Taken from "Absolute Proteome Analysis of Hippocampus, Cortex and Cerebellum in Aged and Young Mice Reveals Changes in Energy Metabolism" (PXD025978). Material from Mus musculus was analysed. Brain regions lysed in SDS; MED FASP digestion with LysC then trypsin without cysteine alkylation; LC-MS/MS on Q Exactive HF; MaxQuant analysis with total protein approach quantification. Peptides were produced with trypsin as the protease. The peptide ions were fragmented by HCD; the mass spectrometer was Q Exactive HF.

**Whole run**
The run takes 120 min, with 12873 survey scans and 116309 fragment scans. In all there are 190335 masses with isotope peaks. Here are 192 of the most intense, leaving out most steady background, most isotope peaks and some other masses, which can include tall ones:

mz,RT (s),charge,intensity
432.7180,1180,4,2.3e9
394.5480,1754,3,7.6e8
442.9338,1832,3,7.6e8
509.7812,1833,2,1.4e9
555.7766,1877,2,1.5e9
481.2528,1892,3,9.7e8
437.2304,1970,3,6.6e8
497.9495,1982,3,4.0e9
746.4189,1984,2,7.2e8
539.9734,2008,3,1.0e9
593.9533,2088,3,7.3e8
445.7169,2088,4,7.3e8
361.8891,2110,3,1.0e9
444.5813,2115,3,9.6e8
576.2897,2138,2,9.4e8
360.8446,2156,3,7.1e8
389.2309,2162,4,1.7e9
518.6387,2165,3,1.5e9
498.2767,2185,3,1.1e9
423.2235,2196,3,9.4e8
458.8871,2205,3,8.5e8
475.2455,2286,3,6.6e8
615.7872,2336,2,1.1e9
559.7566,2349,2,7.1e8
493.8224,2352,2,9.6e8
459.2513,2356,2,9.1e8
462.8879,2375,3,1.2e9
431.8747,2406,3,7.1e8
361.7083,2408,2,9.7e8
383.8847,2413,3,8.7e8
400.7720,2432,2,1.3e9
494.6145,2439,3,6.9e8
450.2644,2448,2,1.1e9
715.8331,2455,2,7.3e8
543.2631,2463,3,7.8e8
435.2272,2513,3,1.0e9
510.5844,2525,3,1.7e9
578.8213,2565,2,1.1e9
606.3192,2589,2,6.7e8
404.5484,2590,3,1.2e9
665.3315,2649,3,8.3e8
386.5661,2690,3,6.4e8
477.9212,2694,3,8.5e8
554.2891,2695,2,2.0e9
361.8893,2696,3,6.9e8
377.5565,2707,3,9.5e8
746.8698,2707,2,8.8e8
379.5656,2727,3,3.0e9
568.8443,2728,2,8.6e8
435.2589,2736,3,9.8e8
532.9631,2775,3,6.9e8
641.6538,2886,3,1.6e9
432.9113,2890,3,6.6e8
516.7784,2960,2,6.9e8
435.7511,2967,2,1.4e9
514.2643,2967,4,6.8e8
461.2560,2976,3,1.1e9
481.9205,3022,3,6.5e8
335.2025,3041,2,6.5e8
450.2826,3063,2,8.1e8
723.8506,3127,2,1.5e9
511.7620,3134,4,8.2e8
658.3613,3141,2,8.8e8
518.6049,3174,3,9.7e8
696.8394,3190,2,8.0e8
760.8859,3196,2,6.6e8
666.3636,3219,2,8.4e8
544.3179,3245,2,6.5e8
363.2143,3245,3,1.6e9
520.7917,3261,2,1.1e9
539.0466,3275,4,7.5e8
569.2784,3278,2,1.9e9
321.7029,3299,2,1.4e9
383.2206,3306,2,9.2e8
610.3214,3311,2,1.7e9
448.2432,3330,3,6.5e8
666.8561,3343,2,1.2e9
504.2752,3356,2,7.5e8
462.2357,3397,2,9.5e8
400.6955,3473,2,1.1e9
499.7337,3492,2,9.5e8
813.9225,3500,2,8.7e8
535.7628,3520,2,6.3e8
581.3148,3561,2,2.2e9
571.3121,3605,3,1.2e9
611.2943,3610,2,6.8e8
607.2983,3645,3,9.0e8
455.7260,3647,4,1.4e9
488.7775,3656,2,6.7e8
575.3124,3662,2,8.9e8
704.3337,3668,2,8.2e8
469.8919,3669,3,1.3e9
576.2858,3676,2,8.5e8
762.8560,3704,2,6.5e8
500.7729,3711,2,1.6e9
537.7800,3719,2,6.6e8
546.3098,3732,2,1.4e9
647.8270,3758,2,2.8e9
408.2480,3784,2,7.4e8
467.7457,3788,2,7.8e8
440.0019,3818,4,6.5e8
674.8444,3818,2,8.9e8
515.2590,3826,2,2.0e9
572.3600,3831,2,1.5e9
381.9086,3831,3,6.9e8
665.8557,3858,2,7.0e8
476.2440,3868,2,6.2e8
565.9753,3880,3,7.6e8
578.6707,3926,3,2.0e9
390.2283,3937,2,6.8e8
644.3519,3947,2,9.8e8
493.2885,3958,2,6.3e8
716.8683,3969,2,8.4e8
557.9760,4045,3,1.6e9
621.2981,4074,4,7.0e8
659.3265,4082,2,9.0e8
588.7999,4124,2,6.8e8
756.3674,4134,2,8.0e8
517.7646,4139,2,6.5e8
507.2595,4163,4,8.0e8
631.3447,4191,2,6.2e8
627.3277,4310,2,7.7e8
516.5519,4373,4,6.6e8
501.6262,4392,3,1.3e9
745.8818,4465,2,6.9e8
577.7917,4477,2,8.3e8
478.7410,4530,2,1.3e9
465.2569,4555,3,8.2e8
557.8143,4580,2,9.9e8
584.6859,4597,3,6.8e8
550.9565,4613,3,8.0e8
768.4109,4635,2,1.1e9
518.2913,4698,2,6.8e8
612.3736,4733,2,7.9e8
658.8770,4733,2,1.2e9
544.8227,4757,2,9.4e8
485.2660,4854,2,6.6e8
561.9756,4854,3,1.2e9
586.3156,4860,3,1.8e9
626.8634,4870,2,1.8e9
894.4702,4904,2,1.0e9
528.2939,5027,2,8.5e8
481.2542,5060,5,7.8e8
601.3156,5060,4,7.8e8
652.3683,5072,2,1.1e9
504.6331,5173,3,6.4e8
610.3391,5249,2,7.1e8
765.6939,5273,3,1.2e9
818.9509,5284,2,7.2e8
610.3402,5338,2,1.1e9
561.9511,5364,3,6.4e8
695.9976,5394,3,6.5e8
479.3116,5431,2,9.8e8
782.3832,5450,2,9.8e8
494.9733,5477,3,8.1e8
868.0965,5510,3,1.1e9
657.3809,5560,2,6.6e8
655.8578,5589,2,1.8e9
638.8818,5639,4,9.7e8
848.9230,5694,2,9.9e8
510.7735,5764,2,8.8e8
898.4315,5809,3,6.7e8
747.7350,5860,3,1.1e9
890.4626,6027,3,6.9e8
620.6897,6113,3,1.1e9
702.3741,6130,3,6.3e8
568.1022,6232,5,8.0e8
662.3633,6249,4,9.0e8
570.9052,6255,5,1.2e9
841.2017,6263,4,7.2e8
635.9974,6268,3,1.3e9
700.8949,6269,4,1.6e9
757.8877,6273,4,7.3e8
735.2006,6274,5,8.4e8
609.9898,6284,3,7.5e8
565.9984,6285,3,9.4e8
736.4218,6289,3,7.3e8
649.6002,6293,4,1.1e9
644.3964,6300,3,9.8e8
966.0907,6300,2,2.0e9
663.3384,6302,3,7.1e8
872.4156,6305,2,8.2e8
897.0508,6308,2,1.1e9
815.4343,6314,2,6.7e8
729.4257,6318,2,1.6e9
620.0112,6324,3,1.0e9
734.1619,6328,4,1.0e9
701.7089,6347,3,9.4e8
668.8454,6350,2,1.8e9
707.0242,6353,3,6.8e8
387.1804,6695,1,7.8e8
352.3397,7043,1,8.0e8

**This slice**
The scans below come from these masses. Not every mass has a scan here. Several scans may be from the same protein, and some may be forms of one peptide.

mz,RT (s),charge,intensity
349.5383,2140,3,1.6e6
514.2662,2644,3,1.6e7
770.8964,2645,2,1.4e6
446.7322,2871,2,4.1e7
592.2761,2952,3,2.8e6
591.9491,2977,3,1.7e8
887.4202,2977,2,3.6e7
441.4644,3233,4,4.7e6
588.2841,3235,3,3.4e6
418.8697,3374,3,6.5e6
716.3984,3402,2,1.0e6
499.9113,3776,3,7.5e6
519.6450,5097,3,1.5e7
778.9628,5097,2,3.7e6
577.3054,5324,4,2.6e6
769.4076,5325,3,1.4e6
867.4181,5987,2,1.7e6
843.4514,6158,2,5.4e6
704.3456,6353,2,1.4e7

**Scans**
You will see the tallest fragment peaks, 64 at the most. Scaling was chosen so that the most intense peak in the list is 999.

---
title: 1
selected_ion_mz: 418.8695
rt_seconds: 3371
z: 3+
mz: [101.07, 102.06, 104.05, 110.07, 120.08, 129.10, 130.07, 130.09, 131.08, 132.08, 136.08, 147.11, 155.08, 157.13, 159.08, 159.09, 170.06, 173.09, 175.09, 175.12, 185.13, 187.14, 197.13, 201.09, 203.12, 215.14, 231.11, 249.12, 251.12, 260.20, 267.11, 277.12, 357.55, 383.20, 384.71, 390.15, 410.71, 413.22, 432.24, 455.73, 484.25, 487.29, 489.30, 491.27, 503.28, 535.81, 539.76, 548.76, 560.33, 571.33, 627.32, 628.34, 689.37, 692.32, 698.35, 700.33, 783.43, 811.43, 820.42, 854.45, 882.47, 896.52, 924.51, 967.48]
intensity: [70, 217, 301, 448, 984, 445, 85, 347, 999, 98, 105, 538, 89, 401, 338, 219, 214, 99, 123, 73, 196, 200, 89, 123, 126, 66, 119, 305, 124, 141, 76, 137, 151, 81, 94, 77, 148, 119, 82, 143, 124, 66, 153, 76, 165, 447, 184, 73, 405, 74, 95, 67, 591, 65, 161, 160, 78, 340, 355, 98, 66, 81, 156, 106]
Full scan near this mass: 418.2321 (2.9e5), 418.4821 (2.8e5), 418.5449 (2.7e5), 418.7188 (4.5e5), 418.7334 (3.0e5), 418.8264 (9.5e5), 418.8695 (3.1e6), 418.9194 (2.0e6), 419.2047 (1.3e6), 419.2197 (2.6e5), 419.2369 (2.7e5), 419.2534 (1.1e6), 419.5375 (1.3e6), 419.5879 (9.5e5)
Assigned peaks:
mz,ion
147.11,y1
489.30,y3
560.33,y4
689.37,y5
820.42,y6
410.71,y6²⁺
967.48,y7
484.25,y7²⁺
548.76,y8²⁺
159.08,b2
129.10,y1-H2O
130.09,y1-NH3
539.76,y8-H2O²⁺
131.08,a2
173.09,internal-AE-CO
201.09,internal-AE
249.12,internal-EF-CO
277.12,internal-EF
102.06,imm E
104.05,imm M
120.08,imm F
159.09,imm W
Candidate peptides: {"SAEFMEAWRK": 0.99}
Protein: Calretinin (Calb2, Q08331)

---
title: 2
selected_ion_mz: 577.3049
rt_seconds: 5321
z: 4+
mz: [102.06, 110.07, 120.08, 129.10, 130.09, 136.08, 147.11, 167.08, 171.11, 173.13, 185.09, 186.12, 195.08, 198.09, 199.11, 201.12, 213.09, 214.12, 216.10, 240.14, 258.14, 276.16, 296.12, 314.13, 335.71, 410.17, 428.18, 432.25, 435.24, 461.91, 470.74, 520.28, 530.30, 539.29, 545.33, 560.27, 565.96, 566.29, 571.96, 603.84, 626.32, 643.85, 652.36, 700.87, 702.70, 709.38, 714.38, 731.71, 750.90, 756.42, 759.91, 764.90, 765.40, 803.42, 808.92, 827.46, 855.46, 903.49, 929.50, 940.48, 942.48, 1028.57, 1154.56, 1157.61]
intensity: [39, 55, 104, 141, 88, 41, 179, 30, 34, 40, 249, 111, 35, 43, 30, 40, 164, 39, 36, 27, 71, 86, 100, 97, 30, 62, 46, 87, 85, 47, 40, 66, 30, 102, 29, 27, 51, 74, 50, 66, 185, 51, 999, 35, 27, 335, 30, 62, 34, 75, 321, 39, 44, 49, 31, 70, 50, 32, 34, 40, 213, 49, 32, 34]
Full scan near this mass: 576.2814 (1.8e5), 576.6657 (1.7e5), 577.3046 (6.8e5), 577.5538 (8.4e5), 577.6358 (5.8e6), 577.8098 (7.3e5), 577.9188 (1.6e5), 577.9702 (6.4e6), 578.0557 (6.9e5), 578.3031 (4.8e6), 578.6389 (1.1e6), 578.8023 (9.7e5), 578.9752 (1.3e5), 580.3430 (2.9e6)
Assigned peaks:
mz,ion
147.11,y1
803.42,y7
940.48,y8
470.74,y8²⁺
520.28,y9²⁺
1154.56,y10
626.32,y11²⁺
702.70,y18³⁺
731.71,y19³⁺
201.12,b2
827.46,b7
129.10,y1-H2O
130.09,y1-NH3
173.13,a2
102.06,imm E
110.07,imm H
Candidate peptides: {"ISLREVELDPDVHLEDIADK": 0.99}
Protein: Katanin p60 ATPase-containing subunit A-like 1 (Katnal1, Q8K0T4)
Further peaks fit a co-eluting peptide: DPTNPFRFPNIGVEK/3 at m/z 577.64, with b2 213.09, y2 276.16, b3 314.13, b4 428.18, y4 432.25, y5 545.33, y8 903.49

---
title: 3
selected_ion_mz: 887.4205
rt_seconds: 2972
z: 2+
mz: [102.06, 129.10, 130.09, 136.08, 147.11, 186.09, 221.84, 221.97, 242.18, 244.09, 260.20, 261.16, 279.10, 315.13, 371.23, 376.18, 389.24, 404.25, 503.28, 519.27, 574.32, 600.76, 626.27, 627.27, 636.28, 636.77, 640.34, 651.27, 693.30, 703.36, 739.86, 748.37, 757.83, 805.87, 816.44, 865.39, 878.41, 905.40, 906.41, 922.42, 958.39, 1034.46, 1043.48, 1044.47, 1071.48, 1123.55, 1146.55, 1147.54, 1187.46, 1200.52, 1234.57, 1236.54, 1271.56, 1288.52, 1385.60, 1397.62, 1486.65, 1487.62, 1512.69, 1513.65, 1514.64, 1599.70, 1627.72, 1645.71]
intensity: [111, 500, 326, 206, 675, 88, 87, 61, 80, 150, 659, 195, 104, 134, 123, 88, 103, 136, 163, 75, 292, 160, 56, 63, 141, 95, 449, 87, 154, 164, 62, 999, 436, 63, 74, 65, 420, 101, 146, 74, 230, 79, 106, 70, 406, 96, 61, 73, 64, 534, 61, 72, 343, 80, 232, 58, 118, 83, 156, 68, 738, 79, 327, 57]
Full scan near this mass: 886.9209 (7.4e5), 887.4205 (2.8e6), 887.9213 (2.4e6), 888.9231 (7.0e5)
Assigned peaks:
mz,ion
147.11,y1
260.20,y2
389.24,y3
503.28,y4
574.32,y5
703.36,y6
816.44,y7
640.34,y11²⁺
748.37,y13²⁺
279.10,b2
651.27,b5
958.39,b8
1071.48,b9
1200.52,b10
600.76,b10²⁺
1271.56,b11
636.28,b11²⁺
1385.60,b12
693.30,b12²⁺
1514.64,b13
757.83,b13²⁺
1627.72,b14
129.10,y1-H2O
130.09,y1-NH3
242.18,y2-H2O
371.23,y3-H2O
739.86,y13-NH3²⁺
627.27,b11-H2O²⁺
1043.48,a9
1486.65,a13
878.41,p-H2O²⁺
186.09,internal-AN
244.09,internal-NE
315.13,internal-EAN
102.06,imm E
136.08,imm Y
Candidate peptides: {"YDTDRSGYIEANELK": 0.99}
Protein: Calretinin (Calb2, Q08331)

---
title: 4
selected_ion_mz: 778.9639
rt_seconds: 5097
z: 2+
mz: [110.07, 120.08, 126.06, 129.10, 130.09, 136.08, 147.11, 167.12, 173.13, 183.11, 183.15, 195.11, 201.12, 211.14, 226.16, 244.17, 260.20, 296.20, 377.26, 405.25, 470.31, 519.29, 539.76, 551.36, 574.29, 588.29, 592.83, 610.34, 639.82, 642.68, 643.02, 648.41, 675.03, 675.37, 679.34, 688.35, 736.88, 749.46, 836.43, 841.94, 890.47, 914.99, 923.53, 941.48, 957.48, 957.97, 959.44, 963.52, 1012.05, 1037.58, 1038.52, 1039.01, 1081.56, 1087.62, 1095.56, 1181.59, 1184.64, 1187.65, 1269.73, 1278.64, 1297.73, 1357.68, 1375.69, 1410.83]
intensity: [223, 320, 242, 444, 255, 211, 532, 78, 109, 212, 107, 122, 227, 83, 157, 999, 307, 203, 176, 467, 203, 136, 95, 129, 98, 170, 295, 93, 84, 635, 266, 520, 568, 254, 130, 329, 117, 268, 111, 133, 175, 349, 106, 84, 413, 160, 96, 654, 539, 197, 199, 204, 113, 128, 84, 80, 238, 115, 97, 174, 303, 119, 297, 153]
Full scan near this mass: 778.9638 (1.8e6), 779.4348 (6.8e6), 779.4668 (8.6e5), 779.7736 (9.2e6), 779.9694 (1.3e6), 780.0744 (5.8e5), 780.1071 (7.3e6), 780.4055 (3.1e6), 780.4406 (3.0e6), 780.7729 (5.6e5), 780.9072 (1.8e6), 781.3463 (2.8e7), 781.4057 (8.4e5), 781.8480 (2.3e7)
Assigned peaks:
mz,ion
147.11,y1
260.20,y2
1087.62,y9
470.31,b4
923.53,b8
1037.58,b9
519.29,b9²⁺
1184.64,b10
592.83,b10²⁺
1297.73,b11
1410.83,b12
129.10,y1-H2O
130.09,y1-NH3
1269.73,a11
120.08,imm F
Candidate peptides: {"SRLLPVQENFLLK": 0.95}
Protein: Calretinin (Calb2, Q08331)

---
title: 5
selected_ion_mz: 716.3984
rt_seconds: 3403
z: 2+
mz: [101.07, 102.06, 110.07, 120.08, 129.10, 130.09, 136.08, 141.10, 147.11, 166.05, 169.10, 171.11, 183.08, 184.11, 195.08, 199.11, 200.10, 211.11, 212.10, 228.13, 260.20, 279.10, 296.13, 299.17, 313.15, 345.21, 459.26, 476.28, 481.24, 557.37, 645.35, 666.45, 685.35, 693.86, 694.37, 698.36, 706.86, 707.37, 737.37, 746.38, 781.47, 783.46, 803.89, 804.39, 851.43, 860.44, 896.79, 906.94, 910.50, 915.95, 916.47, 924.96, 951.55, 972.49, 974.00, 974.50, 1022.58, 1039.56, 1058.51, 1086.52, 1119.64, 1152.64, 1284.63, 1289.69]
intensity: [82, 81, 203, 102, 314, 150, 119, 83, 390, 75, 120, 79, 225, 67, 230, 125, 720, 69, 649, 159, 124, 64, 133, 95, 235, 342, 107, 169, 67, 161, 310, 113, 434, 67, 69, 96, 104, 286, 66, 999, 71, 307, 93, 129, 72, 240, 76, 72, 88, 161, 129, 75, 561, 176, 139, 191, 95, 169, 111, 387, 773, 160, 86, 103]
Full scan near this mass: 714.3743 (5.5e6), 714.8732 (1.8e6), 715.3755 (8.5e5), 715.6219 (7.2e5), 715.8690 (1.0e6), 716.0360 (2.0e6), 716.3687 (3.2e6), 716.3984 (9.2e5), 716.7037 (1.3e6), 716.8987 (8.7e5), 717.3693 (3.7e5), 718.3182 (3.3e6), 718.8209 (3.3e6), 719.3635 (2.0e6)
Assigned peaks:
mz,ion
147.11,y1
260.20,y2
557.37,y5
783.46,y7
951.55,y9
476.28,y9²⁺
1022.58,y10
1119.64,y11
212.10,b2
313.15,b3
481.24,b5
746.38,b8
972.49,b10
129.10,y1-H2O
130.09,y1-NH3
195.08,b2-NH3
296.13,b3-NH3
184.11,a2
141.10,internal-PA-CO
169.10,internal-PA
171.11,internal-PT-CO
199.11,internal-PT
102.06,imm E
Candidate peptides: {"NPTPAPAPEPTVIK": 0.99}
Protein: Magnesium transporter NIPA4 (Nipal4, Q8BZF2)
Further peaks fit a co-eluting peptide: AQVQLDSDHLEEDIHRLK/3 at m/z 716.04, with b2 200.10, b3 299.17, y6 781.47, y8 1039.56, y9 1152.64

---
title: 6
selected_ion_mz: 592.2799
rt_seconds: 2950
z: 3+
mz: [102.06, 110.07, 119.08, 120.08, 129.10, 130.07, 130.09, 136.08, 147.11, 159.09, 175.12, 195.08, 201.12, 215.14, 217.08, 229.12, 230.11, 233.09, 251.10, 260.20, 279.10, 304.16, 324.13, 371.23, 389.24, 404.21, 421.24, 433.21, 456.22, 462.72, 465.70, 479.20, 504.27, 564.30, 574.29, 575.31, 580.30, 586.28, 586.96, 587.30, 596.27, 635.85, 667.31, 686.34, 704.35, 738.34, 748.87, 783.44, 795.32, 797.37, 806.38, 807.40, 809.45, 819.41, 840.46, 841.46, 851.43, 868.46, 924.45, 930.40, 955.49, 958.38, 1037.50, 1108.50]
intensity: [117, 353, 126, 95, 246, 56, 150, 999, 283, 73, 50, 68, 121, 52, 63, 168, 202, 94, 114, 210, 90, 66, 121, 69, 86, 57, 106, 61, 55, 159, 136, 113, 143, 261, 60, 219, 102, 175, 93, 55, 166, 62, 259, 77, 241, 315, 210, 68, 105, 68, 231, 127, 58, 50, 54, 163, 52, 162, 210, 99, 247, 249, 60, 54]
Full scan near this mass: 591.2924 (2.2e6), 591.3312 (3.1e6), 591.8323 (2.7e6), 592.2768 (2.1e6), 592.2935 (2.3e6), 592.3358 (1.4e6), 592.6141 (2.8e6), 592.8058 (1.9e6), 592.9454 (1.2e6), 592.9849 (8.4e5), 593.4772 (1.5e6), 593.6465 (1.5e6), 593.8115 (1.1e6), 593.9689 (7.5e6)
Against scan 3, this peptide measures about 0.99 Da heavier. The peaks in common include scan 3's b2, b8, y1, y2 and y3. Shifted by that mass, divided by the ion's charge: scan 3's y4 to 504.27, y5 to 575.31, y6 to 704.35, y13²⁺ to 748.87.
Assigned peaks:
mz,ion
147.11,y1
260.20,y2
389.24,y3
504.27,y4
575.31,y5
704.35,y6
748.87,y13²⁺
806.38,y14²⁺
279.10,b2
795.32,b7
958.38,b8
129.10,y1-H2O
130.09,y1-NH3
371.23,y3-H2O
686.34,y6-H2O
797.37,y14-H2O²⁺
251.10,a2
930.40,a8
217.08,internal-DT
102.06,imm E
136.08,imm Y
Candidate peptides: {"YDTDRSGYIEAN[+0.9840]ELK": 0.99}
Protein: Calretinin (Calb2, Q08331)

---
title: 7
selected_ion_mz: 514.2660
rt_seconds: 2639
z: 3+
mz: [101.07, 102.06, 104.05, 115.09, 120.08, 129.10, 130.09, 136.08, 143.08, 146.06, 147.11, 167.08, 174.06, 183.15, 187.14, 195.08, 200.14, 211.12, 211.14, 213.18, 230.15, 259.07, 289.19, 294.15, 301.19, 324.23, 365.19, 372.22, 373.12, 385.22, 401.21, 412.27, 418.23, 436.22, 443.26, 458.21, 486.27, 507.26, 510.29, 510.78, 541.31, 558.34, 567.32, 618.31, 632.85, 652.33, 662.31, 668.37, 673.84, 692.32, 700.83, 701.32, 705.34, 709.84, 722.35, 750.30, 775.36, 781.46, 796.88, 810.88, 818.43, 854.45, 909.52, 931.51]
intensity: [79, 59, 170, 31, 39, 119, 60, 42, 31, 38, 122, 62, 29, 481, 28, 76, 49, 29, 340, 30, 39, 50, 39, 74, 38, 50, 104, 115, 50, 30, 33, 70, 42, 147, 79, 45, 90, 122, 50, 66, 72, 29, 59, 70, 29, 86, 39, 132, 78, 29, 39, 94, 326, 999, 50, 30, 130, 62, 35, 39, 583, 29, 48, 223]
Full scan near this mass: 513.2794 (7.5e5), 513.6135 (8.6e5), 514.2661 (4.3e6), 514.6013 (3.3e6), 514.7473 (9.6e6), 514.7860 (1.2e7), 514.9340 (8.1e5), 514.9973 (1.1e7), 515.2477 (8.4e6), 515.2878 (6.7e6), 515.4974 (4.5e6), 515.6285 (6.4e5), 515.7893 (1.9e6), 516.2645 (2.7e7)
Assigned peaks:
mz,ion
147.11,y1
567.32,y4
668.37,y5
781.46,y6
909.52,y7
632.85,y10²⁺
129.10,y1-H2O
130.09,y1-NH3
510.29,y8-H2O²⁺
510.78,y8-NH3²⁺
259.07,b2-H2O
373.12,b3-H2O
102.06,a1
101.07,imm Q
104.05,imm M
136.08,imm Y
Candidate peptides: {"EM[+15.9949]NIQQLTTYRK": 0.99}
Protein: Calretinin (Calb2, Q08331)

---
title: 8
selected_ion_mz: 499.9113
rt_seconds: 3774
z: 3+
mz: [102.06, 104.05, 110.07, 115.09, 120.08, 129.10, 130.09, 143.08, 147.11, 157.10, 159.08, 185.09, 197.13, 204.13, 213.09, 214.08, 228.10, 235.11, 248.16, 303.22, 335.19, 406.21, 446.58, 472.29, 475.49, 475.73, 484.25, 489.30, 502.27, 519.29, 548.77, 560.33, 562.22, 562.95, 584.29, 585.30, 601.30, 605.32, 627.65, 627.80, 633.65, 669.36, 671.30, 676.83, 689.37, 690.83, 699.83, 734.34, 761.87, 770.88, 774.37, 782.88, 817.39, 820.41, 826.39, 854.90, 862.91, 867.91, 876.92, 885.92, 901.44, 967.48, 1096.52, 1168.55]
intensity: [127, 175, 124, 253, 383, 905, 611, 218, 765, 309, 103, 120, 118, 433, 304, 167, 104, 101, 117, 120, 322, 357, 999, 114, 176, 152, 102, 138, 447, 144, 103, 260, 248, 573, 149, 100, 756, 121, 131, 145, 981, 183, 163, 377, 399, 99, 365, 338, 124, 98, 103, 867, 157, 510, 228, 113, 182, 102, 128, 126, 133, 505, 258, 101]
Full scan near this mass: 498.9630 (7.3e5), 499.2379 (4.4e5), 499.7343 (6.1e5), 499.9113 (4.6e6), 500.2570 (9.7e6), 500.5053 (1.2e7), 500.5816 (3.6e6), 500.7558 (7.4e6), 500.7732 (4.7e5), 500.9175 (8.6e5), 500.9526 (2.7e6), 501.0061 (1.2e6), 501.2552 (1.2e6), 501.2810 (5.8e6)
Against scan 1, this peptide measures about 243.13 Da heavier. Recurring here: scan 1's y1, y3, y4, y5, y6, y7, y7²⁺ and y8²⁺.
Assigned peaks:
mz,ion
147.11,y1
303.22,y2
489.30,y3
560.33,y4
689.37,y5
820.41,y6
967.48,y7
484.25,y7²⁺
1096.52,y8
548.77,y8²⁺
584.29,y9²⁺
627.80,y10²⁺
699.83,y12²⁺
157.10,b2
130.09,y1-NH3
475.73,y7-NH3²⁺
690.83,y12-H2O²⁺
129.10,a2
102.06,imm E
104.05,imm M
120.08,imm F
Candidate peptides: {"VGSSAEFMEAWRK": 0.99}
Protein: Calretinin (Calb2, Q08331)

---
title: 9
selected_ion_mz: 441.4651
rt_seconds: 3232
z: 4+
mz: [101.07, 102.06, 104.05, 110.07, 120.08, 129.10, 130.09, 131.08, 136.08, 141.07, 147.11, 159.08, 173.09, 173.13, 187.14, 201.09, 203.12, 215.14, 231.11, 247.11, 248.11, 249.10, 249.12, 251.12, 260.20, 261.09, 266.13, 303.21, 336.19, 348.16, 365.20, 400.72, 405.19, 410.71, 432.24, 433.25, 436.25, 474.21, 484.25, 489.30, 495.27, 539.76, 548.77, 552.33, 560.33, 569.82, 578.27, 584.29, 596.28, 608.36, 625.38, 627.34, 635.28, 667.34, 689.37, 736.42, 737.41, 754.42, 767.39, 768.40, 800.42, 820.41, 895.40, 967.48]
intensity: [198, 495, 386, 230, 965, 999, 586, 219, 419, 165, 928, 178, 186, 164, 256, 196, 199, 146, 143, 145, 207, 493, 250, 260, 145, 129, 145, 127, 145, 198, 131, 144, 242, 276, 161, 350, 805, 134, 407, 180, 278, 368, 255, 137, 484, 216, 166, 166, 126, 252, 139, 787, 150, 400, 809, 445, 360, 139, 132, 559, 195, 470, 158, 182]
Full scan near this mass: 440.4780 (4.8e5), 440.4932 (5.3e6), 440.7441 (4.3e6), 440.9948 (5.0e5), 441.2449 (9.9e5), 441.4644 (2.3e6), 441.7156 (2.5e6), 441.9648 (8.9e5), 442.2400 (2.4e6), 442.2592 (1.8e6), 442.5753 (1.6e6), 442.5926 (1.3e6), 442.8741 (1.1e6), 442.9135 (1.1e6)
Relative to scan 8, the neutral mass is about 265.12 Da heavier. Shared peaks include scan 8's y3, y4, y5, y6, y7, y7²⁺, y8²⁺ and y9²⁺.
Assigned peaks:
mz,ion
147.11,y1
303.21,y2
489.30,y3
560.33,y4
689.37,y5
820.41,y6
410.71,y6²⁺
967.48,y7
484.25,y7²⁺
548.77,y8²⁺
584.29,y9²⁺
266.13,b2
365.20,b3
596.28,b6
129.10,y1-H2O
130.09,y1-NH3
336.19,y5-H2O²⁺
539.76,y8-H2O²⁺
248.11,b2-H2O
249.10,b2-NH3
348.16,b3-NH3
405.19,b4-NH3
578.27,b6-H2O
101.07,a1
131.08,internal-SA-CO
141.07,internal-SA-H2O
159.08,internal-SA
173.09,internal-AE-CO
201.09,internal-AE
261.09,internal-ME
102.06,imm E
104.05,imm M
110.07,imm H
120.08,imm F
Candidate peptides: {"QHVGSSAEFMEAWRK": 0.99}
Protein: Calretinin (Calb2, Q08331)

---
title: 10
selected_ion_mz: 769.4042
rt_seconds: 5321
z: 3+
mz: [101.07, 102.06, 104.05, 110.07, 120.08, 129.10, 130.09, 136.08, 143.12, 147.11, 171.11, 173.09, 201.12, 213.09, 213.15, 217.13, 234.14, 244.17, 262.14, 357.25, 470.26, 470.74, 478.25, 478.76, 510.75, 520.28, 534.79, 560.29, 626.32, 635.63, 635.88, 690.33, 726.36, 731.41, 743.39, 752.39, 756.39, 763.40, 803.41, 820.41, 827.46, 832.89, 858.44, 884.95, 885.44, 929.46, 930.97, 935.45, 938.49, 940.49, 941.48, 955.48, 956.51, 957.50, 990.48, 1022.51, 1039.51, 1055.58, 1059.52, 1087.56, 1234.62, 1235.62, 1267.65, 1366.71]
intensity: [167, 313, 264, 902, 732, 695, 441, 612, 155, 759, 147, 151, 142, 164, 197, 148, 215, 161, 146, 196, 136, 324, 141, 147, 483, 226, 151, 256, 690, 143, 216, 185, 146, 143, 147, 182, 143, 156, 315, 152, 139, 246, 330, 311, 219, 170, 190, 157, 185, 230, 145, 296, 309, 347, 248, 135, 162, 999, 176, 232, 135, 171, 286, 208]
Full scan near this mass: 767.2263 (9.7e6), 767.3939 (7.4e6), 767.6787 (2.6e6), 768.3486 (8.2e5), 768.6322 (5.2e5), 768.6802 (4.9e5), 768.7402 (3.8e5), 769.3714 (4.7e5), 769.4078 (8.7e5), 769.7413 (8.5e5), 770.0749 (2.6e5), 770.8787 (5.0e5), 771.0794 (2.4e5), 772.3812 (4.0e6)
Same neutral mass as scan 2, in a different charge state and at about the same time. The peaks in common include scan 2's b2, b7, y1, y7, y8, y8²⁺, y9²⁺ and y11²⁺.
Assigned peaks:
mz,ion
147.11,y1
262.14,y2
690.33,y6
803.41,y7
940.49,y8
470.74,y8²⁺
520.28,y9²⁺
626.32,y11²⁺
201.12,b2
827.46,b7
1055.58,b9
1267.65,b11
1366.71,b12
752.39,b13²⁺
930.97,b16²⁺
129.10,y1-H2O
130.09,y1-NH3
1022.51,y9-NH3
743.39,b13-H2O²⁺
763.40,p-H2O³⁺
102.06,imm E
110.07,imm H
Candidate peptides: {"ISLREVELDPDVHLEDIADK": 0.99}
Protein: Katanin p60 ATPase-containing subunit A-like 1 (Katnal1, Q8K0T4)

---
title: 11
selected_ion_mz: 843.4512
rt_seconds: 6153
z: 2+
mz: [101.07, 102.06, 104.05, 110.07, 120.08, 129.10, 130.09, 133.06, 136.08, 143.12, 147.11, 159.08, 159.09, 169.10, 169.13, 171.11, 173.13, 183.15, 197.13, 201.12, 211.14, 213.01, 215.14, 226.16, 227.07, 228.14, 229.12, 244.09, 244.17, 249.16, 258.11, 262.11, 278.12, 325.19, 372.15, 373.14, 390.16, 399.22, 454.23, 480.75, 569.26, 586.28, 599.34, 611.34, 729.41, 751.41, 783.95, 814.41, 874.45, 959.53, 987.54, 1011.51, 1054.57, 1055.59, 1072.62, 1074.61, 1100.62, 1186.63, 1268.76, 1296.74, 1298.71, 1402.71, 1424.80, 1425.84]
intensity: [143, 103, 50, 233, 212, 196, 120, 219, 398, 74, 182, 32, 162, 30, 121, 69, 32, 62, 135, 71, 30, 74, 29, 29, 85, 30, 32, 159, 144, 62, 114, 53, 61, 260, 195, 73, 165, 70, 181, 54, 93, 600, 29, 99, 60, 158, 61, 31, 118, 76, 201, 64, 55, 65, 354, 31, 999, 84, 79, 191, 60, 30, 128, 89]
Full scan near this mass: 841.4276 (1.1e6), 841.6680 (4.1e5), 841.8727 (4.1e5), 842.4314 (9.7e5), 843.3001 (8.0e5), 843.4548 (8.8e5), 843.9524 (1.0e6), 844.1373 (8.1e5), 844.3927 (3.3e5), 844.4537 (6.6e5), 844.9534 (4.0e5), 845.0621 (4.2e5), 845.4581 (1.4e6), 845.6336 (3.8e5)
Assigned peaks:
mz,ion
133.06,y1
262.11,y2
390.16,y3
586.28,y5
1055.59,y9
1186.63,y10
1402.71,y12
171.11,b2
874.45,b8
987.54,b9
1100.62,b10
599.34,b11²⁺
1296.74,b12
1424.80,b13
244.09,y2-H2O
372.15,y3-H2O
373.14,y3-NH3
569.26,y5-NH3
143.12,a2
959.53,a9
1072.62,a10
169.13,internal-PV-CO
173.13,internal-LS-CO
183.15,internal-LP-CO
197.13,internal-PV
201.12,internal-LS
211.14,internal-LP
228.14,internal-VQ
258.11,internal-QE
325.19,internal-PVQ
454.23,internal-PVQE
101.07,imm Q
102.06,imm E
104.05,imm M
Candidate peptides: {"LGLSEMSRLLPVQEN": 0.99}
Protein: Calretinin (Calb2, Q08331)

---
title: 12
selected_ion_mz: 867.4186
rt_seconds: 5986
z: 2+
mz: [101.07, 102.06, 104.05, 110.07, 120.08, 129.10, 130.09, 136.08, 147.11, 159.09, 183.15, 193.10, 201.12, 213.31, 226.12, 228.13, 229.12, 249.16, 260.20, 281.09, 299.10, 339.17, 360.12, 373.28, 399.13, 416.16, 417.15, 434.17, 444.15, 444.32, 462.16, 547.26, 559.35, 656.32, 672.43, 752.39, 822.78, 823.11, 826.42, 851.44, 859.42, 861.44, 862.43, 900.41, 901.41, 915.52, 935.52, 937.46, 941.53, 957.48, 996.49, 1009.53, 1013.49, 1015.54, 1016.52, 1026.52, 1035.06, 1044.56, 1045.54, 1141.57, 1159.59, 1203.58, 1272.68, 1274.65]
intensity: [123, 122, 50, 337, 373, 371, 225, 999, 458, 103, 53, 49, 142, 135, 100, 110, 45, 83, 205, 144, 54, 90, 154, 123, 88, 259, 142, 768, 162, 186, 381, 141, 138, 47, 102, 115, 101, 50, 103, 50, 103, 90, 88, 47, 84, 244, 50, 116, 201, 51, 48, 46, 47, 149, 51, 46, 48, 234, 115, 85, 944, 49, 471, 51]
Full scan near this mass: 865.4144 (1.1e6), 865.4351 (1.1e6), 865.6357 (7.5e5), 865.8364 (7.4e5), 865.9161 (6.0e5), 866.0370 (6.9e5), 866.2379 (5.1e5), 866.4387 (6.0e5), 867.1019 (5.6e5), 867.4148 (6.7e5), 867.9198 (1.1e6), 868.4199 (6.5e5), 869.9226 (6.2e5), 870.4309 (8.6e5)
Assigned peaks:
mz,ion
147.11,y1
260.20,y2
373.28,y3
444.32,y4
559.35,y5
672.43,y6
915.52,y8
1044.56,y9
1159.59,y10
1272.68,y11
299.10,b4
462.16,b5
129.10,y1-H2O
130.09,y1-NH3
1141.57,y10-H2O
281.09,b4-H2O
444.15,b5-H2O
434.17,a5
201.12,internal-ID-CO
229.12,internal-ID
102.06,imm E
136.08,imm Y
Candidate peptides: {"D[-18.0106]GSGYIDENELDALLK": 0.65, "DGS[-18.0106]GYIDENELDALLK": 0.20}
Protein: Calretinin (Calb2, Q08331)

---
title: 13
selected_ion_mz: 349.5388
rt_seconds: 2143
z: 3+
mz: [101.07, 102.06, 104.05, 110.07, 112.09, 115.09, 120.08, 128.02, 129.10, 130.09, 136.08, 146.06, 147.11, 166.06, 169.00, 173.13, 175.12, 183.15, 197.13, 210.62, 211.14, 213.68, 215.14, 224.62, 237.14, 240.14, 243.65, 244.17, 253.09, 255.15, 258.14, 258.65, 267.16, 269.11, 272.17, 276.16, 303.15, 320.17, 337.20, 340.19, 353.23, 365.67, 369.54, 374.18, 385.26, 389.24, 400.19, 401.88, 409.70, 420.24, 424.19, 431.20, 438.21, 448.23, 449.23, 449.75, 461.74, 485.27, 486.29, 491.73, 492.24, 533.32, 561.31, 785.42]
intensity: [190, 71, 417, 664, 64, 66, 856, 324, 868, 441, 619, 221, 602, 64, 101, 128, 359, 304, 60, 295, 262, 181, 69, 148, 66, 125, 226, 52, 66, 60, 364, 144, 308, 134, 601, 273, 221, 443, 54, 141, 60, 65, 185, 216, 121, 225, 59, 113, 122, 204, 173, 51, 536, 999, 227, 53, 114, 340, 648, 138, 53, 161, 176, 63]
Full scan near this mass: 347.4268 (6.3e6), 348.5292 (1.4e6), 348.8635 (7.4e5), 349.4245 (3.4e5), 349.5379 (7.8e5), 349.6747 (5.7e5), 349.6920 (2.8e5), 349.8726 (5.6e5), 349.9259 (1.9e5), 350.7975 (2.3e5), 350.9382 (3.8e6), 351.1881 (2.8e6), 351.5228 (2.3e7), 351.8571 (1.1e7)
Assigned peaks:
mz,ion
147.11,y1
276.16,y2
389.24,y3
486.29,y4
243.65,y4²⁺
320.17,b2
448.23,b3
224.62,b3²⁺
561.31,b4
129.10,y1-H2O
130.09,y1-NH3
258.14,y2-H2O
303.15,b2-NH3
431.20,b3-NH3
420.24,a3
533.32,a4
340.19,internal-PLE
101.07,imm Q
102.06,imm E
112.09,imm R-NH3
136.08,imm Y
Candidate peptides: {"YRQLPLEK": 0.99}
Protein: Kelch-like protein 22 (Klhl22, Q99JN2)

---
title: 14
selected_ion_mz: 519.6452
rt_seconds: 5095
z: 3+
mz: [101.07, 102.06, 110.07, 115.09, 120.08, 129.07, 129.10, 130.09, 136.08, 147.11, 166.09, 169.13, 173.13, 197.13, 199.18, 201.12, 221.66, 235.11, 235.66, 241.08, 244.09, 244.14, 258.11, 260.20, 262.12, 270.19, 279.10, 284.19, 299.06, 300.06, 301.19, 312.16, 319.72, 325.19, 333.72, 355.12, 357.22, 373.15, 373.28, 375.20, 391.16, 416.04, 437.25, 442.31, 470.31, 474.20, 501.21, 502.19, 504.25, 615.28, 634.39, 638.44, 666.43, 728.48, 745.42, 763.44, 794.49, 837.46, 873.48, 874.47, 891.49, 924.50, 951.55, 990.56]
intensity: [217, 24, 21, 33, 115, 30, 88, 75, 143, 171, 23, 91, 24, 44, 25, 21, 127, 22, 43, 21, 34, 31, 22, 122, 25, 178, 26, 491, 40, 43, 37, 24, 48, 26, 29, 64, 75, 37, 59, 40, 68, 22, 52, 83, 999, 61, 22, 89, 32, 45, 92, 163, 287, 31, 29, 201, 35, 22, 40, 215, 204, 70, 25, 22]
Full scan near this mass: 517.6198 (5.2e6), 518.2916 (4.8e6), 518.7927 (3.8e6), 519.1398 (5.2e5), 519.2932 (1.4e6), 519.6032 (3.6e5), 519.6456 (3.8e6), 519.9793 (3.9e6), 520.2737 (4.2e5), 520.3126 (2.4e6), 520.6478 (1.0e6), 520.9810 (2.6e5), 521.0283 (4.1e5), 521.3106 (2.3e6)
Same neutral mass as scan 4, at another charge and at about the same time. The peaks in common include that scan's b4, y1 and y2.
Assigned peaks:
mz,ion
147.11,y1
260.20,y2
373.28,y3
634.39,y5
763.44,y6
891.49,y7
990.56,y8
244.14,b2
357.22,b3
470.31,b4
235.66,b4²⁺
284.19,b5²⁺
666.43,b6
333.72,b6²⁺
794.49,b7
129.10,y1-H2O
130.09,y1-NH3
745.42,y6-H2O
873.48,y7-H2O
874.47,y7-NH3
437.25,y7-H2O²⁺
442.31,a4
638.44,a6
169.13,internal-PV-CO
197.13,internal-PV
244.09,internal-EN
258.11,internal-QE
262.12,internal-NF
325.19,internal-PVQ
373.15,internal-ENF-H2O
375.20,internal-NFL
391.16,internal-ENF
504.25,internal-ENFL
101.07,imm Q
102.06,imm E
120.08,imm F
Candidate peptides: {"SRLLPVQENFLLK": 0.99}
Protein: Calretinin (Calb2, Q08331)

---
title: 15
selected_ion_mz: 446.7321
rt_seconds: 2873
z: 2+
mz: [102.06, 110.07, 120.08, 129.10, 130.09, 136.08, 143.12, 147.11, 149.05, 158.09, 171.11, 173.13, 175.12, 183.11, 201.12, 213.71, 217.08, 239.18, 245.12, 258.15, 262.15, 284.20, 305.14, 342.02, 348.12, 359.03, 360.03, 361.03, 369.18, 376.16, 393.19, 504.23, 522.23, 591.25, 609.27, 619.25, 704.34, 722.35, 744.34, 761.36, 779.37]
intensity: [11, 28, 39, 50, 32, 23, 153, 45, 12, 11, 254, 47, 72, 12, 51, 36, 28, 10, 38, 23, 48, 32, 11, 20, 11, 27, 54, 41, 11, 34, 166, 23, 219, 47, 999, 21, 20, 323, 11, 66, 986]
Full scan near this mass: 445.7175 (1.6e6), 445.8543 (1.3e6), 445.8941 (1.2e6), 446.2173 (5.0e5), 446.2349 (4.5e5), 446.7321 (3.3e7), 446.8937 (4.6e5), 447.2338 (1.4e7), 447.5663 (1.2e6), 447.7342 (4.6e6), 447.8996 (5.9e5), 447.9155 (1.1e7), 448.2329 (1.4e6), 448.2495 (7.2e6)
Compared with scan 11, this peptide measures about 793.44 Da lighter. The peaks in common include that scan's b2. Shifted by that mass: that scan's y9 to 262.15 (y2 here), y10 to 393.19 (y3 here), y12 to 609.27 (y5 here).
Assigned peaks:
mz,ion
175.12,y1
262.15,y2
393.19,y3
522.23,y4
609.27,y5
305.14,y5²⁺
722.35,y6
779.37,y7
171.11,b2
284.20,b3
158.09,y1-NH3
245.12,y2-NH3
376.16,y3-NH3
504.23,y4-H2O
591.25,y5-H2O
704.34,y6-H2O
761.36,y7-H2O
143.12,a2
173.13,internal-LS-CO
183.11,internal-LS-H2O
201.12,internal-LS
217.08,internal-SE
258.15,internal-GLS
348.12,internal-SEM
102.06,imm E
Candidate peptides: {"LGLSEMSR": 0.99}
Protein: Calretinin (Calb2, Q08331)

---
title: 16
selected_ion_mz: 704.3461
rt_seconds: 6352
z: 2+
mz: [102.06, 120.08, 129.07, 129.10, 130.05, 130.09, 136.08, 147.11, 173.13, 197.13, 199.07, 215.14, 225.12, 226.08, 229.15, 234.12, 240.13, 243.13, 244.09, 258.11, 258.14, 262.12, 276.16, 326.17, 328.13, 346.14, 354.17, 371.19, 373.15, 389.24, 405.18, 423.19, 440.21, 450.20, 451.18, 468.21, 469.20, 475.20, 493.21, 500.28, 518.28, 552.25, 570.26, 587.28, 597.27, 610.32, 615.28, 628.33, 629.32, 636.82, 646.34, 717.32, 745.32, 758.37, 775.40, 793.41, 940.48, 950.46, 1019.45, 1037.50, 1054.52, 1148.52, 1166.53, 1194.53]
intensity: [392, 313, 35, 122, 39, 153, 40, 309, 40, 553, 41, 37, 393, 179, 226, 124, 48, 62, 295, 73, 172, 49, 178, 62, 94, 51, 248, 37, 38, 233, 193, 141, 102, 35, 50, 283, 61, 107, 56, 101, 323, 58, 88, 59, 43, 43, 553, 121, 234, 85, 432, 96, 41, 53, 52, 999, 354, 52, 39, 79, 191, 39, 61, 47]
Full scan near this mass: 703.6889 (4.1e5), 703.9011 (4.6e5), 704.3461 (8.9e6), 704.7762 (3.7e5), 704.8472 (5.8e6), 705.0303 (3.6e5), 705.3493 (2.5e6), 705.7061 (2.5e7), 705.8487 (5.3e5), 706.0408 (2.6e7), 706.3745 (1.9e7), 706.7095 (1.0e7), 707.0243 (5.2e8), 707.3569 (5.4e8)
Assigned peaks:
mz,ion
147.11,y1
389.24,y3
518.28,y4
646.34,y5
793.41,y6
940.48,y7
1054.52,y8
243.13,b2
354.17,b3
468.21,b4
615.28,b5
1019.45,b8
129.10,y1-H2O
130.09,y1-NH3
258.14,y2-H2O
500.28,y4-H2O
628.33,y5-H2O
629.32,y5-NH3
775.40,y6-H2O
1037.50,y8-NH3
1148.52,y9-NH3
225.12,b2-H2O
450.20,b4-H2O
451.18,b4-NH3
597.27,b5-H2O
745.32,b6-NH3
102.06,a1
215.14,a2
326.17,a3
440.21,a4
587.28,a5
226.08,internal-E[-18.0106]N
234.12,internal-NF-CO
258.11,internal-QE
262.12,internal-NF
373.15,internal-E[-18.0106]NF
405.18,internal-FQE
552.25,internal-FFQE
120.08,imm F
Candidate peptides: {"ELE[-18.0106]NFFQELEK": 0.85}
Protein: Calretinin (Calb2, Q08331)

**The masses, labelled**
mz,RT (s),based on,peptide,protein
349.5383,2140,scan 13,YRQLPLEK,Klhl22
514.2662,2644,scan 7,EM[+15.9949]NIQQLTTYRK,Calb2
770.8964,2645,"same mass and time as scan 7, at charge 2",EM[+15.9949]NIQQLTTYRK,Calb2
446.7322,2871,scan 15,LGLSEMSR,Calb2
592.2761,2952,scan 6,YDTDRSGYIEAN[+0.9840]ELK,Calb2
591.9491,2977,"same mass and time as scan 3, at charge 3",YDTDRSGYIEANELK,Calb2
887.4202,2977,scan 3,YDTDRSGYIEANELK,Calb2
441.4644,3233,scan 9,QHVGSSAEFMEAWRK,Calb2
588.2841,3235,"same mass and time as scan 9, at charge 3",QHVGSSAEFMEAWRK,Calb2
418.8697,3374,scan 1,SAEFMEAWRK,Calb2
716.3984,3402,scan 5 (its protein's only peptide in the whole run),NPTPAPAPEPTVIK,Nipal4 (rests on one peptide)
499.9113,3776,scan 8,VGSSAEFMEAWRK,Calb2
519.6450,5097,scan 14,SRLLPVQENFLLK,Calb2
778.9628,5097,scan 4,SRLLPVQENFLLK,Calb2
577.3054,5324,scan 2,ISLREVELDPDVHLEDIADK,Katnal1
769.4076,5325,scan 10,ISLREVELDPDVHLEDIADK,Katnal1
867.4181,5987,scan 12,D[-18.0106]GSGYIDENELDALLK (site uncertain),Calb2
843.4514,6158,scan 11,LGLSEMSRLLPVQEN,Calb2
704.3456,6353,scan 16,ELE[-18.0106]NFFQELEK,Calb2

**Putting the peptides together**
- Scans 1, 3, 4, 6, 7, 8, 9, 11, 12, 14, 15 and 16: 10 peptides of Calretinin (Calb2, Q08331). These scans cover residues 40-50, 104-133, 171-189, 210-225 and 234-245 of its 271 residues.